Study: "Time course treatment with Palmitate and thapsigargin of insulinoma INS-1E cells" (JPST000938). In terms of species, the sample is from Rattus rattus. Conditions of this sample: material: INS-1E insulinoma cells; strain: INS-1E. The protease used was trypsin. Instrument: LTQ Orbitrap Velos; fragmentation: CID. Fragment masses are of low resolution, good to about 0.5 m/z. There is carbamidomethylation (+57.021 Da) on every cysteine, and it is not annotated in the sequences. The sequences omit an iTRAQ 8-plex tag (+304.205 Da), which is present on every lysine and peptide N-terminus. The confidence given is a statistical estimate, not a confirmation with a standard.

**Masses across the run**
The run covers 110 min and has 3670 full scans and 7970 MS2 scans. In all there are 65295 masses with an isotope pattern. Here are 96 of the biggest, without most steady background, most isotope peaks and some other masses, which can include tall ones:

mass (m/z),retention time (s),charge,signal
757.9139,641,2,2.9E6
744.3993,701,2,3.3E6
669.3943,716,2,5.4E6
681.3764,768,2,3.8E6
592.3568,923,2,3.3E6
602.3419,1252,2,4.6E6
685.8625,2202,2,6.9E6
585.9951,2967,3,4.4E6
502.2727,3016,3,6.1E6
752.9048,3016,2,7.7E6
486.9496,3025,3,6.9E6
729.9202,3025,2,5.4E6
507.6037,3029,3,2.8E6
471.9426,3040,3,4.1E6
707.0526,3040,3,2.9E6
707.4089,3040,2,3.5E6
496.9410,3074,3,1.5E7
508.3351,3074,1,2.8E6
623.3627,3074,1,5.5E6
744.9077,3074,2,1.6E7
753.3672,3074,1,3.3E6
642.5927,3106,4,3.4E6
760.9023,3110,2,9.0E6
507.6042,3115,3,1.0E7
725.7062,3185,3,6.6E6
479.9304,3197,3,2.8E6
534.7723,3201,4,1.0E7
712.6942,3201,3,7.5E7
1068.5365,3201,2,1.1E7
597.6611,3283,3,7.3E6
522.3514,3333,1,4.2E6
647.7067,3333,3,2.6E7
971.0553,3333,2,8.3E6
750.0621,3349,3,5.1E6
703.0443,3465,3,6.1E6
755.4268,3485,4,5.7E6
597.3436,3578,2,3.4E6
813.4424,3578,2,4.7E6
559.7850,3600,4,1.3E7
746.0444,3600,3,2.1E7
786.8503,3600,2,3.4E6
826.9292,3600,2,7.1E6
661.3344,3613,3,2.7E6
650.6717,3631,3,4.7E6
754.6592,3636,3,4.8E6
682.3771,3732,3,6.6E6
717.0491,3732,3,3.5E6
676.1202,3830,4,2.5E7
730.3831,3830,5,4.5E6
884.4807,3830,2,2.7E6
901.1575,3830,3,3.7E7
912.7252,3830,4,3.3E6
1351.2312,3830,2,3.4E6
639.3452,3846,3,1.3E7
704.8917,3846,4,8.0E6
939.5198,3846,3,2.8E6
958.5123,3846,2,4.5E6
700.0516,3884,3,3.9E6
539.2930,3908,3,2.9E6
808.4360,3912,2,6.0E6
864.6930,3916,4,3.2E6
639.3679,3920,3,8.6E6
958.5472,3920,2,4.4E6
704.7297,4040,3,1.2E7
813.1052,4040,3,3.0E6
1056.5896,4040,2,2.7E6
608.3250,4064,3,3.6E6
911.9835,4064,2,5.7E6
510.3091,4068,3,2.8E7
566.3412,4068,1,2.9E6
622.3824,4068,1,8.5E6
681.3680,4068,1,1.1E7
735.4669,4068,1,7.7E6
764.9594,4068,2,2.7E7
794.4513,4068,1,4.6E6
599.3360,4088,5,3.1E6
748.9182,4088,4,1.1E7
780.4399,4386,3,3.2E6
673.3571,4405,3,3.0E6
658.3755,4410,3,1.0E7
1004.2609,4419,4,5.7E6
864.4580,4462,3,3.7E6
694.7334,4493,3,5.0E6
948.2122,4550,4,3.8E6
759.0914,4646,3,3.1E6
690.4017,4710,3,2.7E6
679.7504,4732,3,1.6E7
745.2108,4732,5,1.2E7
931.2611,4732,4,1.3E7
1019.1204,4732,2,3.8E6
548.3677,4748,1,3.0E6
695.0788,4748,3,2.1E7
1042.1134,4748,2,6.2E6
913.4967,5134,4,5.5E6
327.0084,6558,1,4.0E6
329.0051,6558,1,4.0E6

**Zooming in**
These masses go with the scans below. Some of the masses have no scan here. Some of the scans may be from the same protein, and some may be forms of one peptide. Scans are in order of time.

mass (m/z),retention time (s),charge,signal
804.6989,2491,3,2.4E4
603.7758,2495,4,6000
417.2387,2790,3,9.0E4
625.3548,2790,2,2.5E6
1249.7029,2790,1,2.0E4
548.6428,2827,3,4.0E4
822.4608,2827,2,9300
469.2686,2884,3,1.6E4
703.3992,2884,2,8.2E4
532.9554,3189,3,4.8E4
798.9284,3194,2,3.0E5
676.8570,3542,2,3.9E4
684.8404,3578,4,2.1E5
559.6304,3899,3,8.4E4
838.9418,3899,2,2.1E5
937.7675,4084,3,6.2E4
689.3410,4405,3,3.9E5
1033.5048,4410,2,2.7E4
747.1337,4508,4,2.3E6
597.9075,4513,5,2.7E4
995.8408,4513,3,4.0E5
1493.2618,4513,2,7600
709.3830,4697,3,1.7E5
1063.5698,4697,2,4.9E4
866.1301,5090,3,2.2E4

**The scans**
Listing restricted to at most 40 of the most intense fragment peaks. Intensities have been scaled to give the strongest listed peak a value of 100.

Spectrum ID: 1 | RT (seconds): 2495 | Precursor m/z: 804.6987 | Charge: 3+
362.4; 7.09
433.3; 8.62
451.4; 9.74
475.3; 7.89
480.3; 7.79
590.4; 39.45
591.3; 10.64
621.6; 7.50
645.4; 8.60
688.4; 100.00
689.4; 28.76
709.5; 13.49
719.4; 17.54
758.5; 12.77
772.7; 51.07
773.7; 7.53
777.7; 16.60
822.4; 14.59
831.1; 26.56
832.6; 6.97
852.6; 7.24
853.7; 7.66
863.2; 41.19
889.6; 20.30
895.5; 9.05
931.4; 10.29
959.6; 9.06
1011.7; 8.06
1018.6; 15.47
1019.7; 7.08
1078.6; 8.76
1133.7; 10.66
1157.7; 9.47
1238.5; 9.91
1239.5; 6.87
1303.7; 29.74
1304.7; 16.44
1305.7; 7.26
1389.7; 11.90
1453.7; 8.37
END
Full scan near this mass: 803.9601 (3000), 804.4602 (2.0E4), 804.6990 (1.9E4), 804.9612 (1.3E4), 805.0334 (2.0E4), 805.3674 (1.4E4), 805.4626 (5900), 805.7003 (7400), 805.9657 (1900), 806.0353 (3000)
Proposed sequence: QM[+15.9949]ELHSQCFQDPAESER, very high
Matched peaks:
mz,ion
433.3,b1
480.3,b5++
591.3,y5
688.4,y6
689.4,y6 isotope
709.5,b3
822.4,b4
852.6,y14++
863.2,b11++
931.4,y8
959.6,b5
1011.7,b14++
1018.6,a6
1078.6,y9
1238.5,y10
1239.5,y10 isotope
1453.7,y12

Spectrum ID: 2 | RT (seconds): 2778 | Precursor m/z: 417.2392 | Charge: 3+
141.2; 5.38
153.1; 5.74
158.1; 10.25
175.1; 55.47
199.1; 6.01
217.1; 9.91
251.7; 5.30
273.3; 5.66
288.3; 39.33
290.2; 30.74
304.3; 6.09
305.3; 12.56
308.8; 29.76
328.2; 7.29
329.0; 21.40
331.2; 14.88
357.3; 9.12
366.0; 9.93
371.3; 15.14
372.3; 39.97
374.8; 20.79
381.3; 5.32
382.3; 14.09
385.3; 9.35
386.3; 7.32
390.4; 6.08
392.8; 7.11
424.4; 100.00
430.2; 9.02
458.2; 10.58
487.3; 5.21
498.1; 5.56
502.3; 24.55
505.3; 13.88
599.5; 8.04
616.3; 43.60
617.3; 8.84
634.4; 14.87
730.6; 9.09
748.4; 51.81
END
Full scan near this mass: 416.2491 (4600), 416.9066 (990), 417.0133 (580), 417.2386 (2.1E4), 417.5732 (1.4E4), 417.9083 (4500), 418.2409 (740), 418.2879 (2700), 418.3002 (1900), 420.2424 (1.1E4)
Proposed sequence: LSENVIDR, very high
Matched peaks:
mz,ion
158.1,y1-NH3
175.1,y1
251.7,y4++
290.2,y2
308.8,y5++
366.0,b4-H2O++
374.8,b4++
385.3,y3-H2O
390.4,a1
424.4,b5++
487.3,b2-H2O
502.3,y4
505.3,b2
616.3,y5
617.3,y5 isotope
634.4,b3
748.4,b4

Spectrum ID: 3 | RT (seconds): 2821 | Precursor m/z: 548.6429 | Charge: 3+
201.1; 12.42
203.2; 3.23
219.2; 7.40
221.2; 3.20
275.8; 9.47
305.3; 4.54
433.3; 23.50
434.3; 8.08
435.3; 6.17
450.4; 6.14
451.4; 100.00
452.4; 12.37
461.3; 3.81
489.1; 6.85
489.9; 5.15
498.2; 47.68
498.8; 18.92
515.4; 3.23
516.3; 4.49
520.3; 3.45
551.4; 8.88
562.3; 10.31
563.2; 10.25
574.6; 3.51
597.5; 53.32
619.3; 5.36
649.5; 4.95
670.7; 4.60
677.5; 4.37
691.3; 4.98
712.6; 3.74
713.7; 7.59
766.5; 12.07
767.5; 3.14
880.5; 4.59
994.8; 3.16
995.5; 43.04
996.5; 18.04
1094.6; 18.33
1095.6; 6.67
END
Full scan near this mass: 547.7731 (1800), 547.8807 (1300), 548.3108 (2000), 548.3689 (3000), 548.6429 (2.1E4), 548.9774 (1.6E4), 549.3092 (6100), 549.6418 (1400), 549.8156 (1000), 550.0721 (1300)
Proposed sequence: QEGFNDVVK, very high
Matched peaks:
mz,ion
275.8,y2++
433.3,b1
434.3,b1 isotope
451.4,y1
452.4,y1 isotope
498.2,b6++
562.3,b2
597.5,b8++
619.3,b3
649.5,y3
766.5,b4
767.5,b4 isotope
880.5,b5
995.5,b6
996.5,b6 isotope
1094.6,b7
1095.6,b7 isotope

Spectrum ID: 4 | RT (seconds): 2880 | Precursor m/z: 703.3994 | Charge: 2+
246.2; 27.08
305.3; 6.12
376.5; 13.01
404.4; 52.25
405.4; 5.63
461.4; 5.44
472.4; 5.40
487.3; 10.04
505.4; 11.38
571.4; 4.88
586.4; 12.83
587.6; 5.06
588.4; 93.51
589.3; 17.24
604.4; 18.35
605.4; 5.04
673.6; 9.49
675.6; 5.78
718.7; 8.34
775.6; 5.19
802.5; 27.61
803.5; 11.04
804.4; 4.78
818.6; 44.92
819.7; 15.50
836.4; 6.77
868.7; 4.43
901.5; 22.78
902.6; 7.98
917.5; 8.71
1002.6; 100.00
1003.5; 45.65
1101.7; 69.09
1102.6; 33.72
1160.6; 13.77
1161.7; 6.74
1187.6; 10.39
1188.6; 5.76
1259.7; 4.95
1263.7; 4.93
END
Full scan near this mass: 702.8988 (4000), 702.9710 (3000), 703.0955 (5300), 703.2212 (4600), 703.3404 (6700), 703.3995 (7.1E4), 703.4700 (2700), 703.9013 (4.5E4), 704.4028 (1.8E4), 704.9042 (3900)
Proposed sequence: VTVVDVNEAR, very high
Matched peaks:
mz,ion
246.2,y2
376.5,a1
404.4,b1
405.4,b1 isotope
472.4,y4-NH3
487.3,b2-H2O
505.4,b2
571.4,y5-NH3
586.4,b3-H2O
587.6,b3-H2O isotope
588.4,y5
589.3,y5 isotope
604.4,b3
605.4,b3 isotope
675.6,a4
802.5,y7
803.5,y7 isotope
818.6,b5
819.7,b5 isotope
901.5,y8
902.6,y8 isotope
917.5,b6
1002.6,y9
1003.5,y9 isotope
1160.6,b8
1161.7,b8 isotope

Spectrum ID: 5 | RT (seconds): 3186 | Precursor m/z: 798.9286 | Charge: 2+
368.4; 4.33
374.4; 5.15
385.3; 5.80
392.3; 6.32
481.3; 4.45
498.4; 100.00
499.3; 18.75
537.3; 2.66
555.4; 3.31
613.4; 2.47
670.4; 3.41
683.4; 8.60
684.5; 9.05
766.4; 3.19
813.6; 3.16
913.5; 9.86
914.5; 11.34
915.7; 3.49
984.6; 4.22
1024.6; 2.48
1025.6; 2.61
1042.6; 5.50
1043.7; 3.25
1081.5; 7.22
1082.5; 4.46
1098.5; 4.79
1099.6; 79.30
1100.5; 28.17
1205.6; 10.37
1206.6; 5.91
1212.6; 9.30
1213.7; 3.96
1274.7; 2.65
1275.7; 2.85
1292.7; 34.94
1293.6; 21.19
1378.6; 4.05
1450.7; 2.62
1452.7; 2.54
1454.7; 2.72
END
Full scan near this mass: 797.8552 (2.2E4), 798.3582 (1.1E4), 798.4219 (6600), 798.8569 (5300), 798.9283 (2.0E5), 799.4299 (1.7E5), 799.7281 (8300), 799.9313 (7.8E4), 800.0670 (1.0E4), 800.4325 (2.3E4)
Proposed sequence: SYQTEADLPIR, very high
Matched peaks:
mz,ion
368.4,y3-NH3
385.3,y3
392.3,b1
481.3,y4-NH3
498.4,y4
499.3,y4 isotope
537.3,b2-H2O
555.4,b2
613.4,y5
683.4,b3
684.5,y6
766.4,b4-H2O
813.6,y7
913.5,b5
914.5,y8
915.7,y8 isotope
984.6,b6
1024.6,y9-H2O
1025.6,y9-NH3
1042.6,y9
1043.7,y9 isotope
1081.5,b7-H2O
1099.6,b7
1100.5,b7 isotope
1205.6,y10
1206.6,y10 isotope
1212.6,b8
1213.7,b8 isotope
1292.7,b9-NH3
1293.6,b9-NH3 isotope

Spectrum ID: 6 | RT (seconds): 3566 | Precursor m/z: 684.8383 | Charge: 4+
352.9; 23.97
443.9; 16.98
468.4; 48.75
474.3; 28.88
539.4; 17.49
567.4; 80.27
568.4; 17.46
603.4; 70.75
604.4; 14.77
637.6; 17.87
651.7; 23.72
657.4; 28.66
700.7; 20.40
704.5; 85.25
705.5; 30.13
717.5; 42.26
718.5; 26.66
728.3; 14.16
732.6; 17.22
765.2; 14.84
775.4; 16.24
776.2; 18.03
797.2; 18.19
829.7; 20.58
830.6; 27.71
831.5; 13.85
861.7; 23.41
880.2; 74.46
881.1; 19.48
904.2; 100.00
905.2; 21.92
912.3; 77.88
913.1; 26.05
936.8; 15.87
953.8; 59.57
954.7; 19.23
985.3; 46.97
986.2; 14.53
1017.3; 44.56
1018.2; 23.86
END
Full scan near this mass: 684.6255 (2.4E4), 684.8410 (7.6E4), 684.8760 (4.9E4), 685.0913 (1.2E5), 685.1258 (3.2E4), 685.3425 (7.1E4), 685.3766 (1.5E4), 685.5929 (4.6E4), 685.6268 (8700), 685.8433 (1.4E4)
Proposed sequence: YVHPLTEEAIEEM[+15.9949]ERDGLER, high
Matched peaks:
mz,ion
352.9,b3++
468.4,b1
474.3,y4
539.4,a2
567.4,b2
568.4,b2 isotope
637.6,b8++
704.5,b3
705.5,b3 isotope
732.6,y12++
797.2,y13++
861.7,y14++
912.3,y15++
1017.3,y17++

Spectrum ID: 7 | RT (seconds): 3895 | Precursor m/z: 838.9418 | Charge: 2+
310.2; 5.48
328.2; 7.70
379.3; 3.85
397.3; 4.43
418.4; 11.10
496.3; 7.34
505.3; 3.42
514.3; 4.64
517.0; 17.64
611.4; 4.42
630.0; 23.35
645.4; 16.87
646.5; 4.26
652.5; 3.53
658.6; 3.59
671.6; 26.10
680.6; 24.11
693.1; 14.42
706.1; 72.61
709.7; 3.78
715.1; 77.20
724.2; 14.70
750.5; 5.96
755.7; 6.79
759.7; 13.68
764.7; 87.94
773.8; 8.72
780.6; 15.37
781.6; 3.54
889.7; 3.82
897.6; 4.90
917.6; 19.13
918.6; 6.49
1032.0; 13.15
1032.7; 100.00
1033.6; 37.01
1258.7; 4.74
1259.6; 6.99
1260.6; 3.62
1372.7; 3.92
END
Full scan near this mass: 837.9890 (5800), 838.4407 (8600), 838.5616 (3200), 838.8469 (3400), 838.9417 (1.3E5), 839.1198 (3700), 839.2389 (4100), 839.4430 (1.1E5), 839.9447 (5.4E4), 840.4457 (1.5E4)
Proposed sequence: LSFQHDPETSVL, very high
Matched peaks:
mz,ion
418.4,b1
505.3,b2
517.0,b6++
630.0,b8++
645.4,y6
646.5,y6 isotope
652.5,b3
671.6,b9-H2O++
680.6,b9++
715.1,b10-H2O++
724.2,b10++
764.7,b11-H2O++
773.8,b11++
780.6,b4
781.6,b4 isotope
889.7,a5
897.6,y8
917.6,b5
918.6,b5 isotope
1032.7,b6
1033.6,b6 isotope
1258.7,b8
1259.6,y11
1260.6,y11 isotope

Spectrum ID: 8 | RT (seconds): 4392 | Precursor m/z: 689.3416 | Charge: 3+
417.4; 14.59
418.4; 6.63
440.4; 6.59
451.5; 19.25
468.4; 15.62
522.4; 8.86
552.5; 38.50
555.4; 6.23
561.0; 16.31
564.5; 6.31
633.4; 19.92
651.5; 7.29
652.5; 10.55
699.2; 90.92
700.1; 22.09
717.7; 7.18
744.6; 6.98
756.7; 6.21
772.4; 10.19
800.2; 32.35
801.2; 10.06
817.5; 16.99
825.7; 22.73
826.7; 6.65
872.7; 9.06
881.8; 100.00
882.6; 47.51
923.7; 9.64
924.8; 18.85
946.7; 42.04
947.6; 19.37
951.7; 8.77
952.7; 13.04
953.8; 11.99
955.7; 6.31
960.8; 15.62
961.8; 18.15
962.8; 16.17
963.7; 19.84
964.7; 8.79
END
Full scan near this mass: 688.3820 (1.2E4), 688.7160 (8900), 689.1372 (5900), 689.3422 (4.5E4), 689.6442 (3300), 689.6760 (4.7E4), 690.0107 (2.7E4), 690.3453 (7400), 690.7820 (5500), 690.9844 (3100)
Proposed sequence: YSDFEW[+31.9898]LRSELER, high
Matched peaks:
mz,ion
417.4,y3
440.4,a1
468.4,b1
555.4,b2
561.0,y8++
633.4,y5
652.5,b3-H2O
699.2,y10++
717.7,b8++
756.7,y11++
800.2,y12++
817.5,b4
825.7,b10++
881.8,b11++
946.7,b12++

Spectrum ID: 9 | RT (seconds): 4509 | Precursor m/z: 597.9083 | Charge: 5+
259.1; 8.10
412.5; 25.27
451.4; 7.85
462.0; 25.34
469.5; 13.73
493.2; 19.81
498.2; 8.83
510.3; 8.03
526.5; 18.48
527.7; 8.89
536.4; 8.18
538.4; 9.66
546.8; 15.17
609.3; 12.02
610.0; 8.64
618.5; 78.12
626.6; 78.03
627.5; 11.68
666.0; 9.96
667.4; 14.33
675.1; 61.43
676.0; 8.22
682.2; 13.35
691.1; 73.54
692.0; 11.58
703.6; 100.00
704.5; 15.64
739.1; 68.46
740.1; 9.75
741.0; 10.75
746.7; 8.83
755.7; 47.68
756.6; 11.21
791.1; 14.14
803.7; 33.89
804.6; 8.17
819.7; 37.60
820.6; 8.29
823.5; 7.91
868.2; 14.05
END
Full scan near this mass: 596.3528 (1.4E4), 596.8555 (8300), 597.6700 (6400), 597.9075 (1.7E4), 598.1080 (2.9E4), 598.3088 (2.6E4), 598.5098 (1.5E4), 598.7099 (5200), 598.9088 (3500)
Proposed sequence: TFEHVTSEIGAEEAEEVGVEHLLR, very high
Matched peaks:
mz,ion
412.5,y7++
462.0,y8++
510.3,b6++
526.5,y9++
538.4,y4
546.8,y15+++
618.5,b8++
626.6,y11++
667.4,y5
675.1,b9++
691.1,y12++
703.6,b10++
739.1,b11++
755.7,y13++
791.1,y14++
803.7,b12++
819.7,y15++
823.5,y7
868.2,b13++

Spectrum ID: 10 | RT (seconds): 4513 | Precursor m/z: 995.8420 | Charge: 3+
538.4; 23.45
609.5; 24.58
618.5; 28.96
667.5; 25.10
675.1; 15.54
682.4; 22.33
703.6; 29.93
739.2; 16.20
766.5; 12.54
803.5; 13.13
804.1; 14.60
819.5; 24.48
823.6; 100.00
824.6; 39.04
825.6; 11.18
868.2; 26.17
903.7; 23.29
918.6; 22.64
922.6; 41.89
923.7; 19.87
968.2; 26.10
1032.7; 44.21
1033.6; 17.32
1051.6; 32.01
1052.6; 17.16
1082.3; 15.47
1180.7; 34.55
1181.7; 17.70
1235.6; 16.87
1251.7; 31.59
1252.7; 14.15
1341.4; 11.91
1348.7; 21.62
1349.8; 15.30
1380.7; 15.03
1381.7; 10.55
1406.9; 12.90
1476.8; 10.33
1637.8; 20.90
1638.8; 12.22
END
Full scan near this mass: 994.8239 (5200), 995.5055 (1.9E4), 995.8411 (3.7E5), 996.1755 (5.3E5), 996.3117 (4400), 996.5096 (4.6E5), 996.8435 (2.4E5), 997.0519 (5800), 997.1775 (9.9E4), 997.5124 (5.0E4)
The same neutral mass as scan 9, at another charge and at about the same time. The peaks in common include that scan's b9++, b10++, b11++, b12++, b13++, y4, y5 and y7.
Proposed sequence: TFEHVTSEIGAEEAEEVGVEHLLR, very high
Matched peaks:
mz,ion
538.4,y4
618.5,b8++
667.5,y5
675.1,b9++
682.4,b3
703.6,b10++
739.2,b11++
766.5,y6
803.5,b12++
819.5,b4
823.6,y7
824.6,y7 isotope
868.2,b13++
903.7,b14++
918.6,b5
922.6,y8
923.7,y8 isotope
968.2,b15++
1032.7,b16++
1051.6,y9
1052.6,y9 isotope
1082.3,b17++
1180.7,y10
1181.7,y10 isotope
1235.6,b8
1251.7,y11
1252.7,y11 isotope
1348.7,b9
1380.7,y12
1381.7,y12 isotope
1476.8,b11
1637.8,y15
1638.8,y15 isotope

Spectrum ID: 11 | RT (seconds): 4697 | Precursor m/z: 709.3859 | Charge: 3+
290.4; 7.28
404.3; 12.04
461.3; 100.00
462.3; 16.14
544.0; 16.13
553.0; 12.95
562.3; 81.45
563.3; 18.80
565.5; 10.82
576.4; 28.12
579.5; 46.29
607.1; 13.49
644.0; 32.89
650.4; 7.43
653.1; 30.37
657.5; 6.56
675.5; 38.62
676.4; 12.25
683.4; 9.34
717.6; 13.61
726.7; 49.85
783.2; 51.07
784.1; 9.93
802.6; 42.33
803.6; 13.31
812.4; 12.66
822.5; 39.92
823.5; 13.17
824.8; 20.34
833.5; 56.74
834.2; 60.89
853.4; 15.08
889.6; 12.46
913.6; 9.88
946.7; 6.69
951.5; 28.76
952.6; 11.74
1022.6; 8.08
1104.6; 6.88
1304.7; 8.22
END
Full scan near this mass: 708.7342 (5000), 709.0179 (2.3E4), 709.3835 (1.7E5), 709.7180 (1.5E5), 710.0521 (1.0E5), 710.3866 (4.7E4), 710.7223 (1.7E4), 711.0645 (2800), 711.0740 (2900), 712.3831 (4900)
Proposed sequence: SLALLSGGTAEFITGNDR, very high
Matched peaks:
mz,ion
290.4,y2
404.3,y3
461.3,y4
462.3,y4 isotope
544.0,b9-H2O++
553.0,b9++
562.3,y5
563.3,y5 isotope
576.4,b3
579.5,b10-H2O++
644.0,b11-H2O++
653.1,b11++
657.5,y6-H2O
675.5,y6
676.4,y6 isotope
717.6,b12-H2O++
726.7,b12++
783.2,b13++
802.6,b5
803.6,b5 isotope
822.5,y7
823.5,y7 isotope
824.8,b14-H2O++
833.5,b14++
889.6,b6
946.7,b7
951.5,y8
952.6,y8 isotope
1022.6,y9
1104.6,b9
1304.7,b11

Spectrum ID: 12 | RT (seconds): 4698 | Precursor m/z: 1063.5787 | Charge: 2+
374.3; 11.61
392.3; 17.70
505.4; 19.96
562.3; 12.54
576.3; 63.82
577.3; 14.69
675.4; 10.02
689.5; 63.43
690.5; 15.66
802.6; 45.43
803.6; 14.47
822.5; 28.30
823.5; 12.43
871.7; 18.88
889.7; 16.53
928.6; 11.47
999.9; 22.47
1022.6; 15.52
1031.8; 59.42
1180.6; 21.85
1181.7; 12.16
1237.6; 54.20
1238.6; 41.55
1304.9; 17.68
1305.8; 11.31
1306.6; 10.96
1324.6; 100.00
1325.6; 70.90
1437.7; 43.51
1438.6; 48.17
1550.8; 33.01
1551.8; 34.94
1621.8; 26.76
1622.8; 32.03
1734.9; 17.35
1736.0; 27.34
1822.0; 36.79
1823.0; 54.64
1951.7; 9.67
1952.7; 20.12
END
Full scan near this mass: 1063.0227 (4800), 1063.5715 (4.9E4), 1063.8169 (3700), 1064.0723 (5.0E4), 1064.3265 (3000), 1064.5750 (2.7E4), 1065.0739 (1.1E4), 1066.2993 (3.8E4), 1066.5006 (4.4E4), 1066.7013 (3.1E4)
Same neutral mass as scan 11, in a different charge state and at about the same time. Recurring here: scan 11's b3, b5, b6, b11, y5, y6, y7 and y9.
Proposed sequence: SLALLSGGTAEFITGNDR, high
Matched peaks:
mz,ion
392.3,b1
505.4,b2
562.3,y5
576.3,b3
577.3,b3 isotope
675.4,y6
689.5,b4
690.5,b4 isotope
802.6,b5
803.6,b5 isotope
822.5,y7
823.5,y7 isotope
871.7,b6-H2O
889.7,b6
928.6,b7-H2O
1022.6,y9
1180.6,y11
1181.7,y11 isotope
1237.6,y12
1238.6,y12 isotope
1304.9,b11
1305.8,b11 isotope
1324.6,y13
1325.6,y13 isotope
1437.7,y14
1438.6,y14 isotope
1550.8,y15
1551.8,y15 isotope
1621.8,y16
1622.8,y16 isotope
1734.9,y17

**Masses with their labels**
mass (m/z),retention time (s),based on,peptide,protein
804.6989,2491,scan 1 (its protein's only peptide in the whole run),QM[+15.9949]ELHSQCFQDPAESER,Ing2 (rests on one peptide)
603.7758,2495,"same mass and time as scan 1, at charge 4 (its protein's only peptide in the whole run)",QM[+15.9949]ELHSQCFQDPAESER,Ing2 (rests on one peptide)
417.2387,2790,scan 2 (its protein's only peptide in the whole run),LSENVIDR,Chchd3 (rests on one peptide)
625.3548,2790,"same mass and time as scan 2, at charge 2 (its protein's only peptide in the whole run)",LSENVIDR,Chchd3 (rests on one peptide)
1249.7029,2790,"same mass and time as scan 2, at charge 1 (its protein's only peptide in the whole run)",LSENVIDR,Chchd3 (rests on one peptide)
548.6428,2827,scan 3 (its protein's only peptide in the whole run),QEGFNDVVK,Qrsl1 (rests on one peptide)
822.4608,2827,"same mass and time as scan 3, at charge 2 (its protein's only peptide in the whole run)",QEGFNDVVK,Qrsl1 (rests on one peptide)
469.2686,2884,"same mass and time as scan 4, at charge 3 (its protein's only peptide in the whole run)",VTVVDVNEAR,Ugdh (rests on one peptide)
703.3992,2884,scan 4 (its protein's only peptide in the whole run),VTVVDVNEAR,Ugdh (rests on one peptide)
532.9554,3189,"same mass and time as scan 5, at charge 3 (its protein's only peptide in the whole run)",SYQTEADLPIR,Zfp638 (rests on one peptide)
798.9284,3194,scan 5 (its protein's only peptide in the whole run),SYQTEADLPIR,Zfp638 (rests on one peptide)
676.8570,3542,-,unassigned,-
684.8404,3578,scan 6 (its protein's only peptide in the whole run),YVHPLTEEAIEEM[+15.9949]ERDGLER,Fech (rests on one peptide)
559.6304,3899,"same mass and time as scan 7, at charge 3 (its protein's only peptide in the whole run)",LSFQHDPETSVL,Ganab (rests on one peptide)
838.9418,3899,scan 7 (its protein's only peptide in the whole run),LSFQHDPETSVL,Ganab (rests on one peptide)
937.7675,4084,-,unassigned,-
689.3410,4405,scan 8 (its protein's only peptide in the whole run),YSDFEW[+31.9898]LRSELER,Snx3 (rests on one peptide)
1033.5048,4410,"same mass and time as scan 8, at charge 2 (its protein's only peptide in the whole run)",YSDFEW[+31.9898]LRSELER,Snx3 (rests on one peptide)
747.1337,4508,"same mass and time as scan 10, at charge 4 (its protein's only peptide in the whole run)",TFEHVTSEIGAEEAEEVGVEHLLR,Psmd7 (rests on one peptide)
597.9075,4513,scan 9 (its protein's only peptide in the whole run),TFEHVTSEIGAEEAEEVGVEHLLR,Psmd7 (rests on one peptide)
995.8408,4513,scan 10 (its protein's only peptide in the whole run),TFEHVTSEIGAEEAEEVGVEHLLR,Psmd7 (rests on one peptide)
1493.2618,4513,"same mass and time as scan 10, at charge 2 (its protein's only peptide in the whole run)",TFEHVTSEIGAEEAEEVGVEHLLR,Psmd7 (rests on one peptide)
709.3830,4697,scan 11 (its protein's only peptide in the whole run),SLALLSGGTAEFITGNDR,Vwa5al1 (rests on one peptide)
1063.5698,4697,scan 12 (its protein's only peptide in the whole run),SLALLSGGTAEFITGNDR,Vwa5al1 (rests on one peptide)
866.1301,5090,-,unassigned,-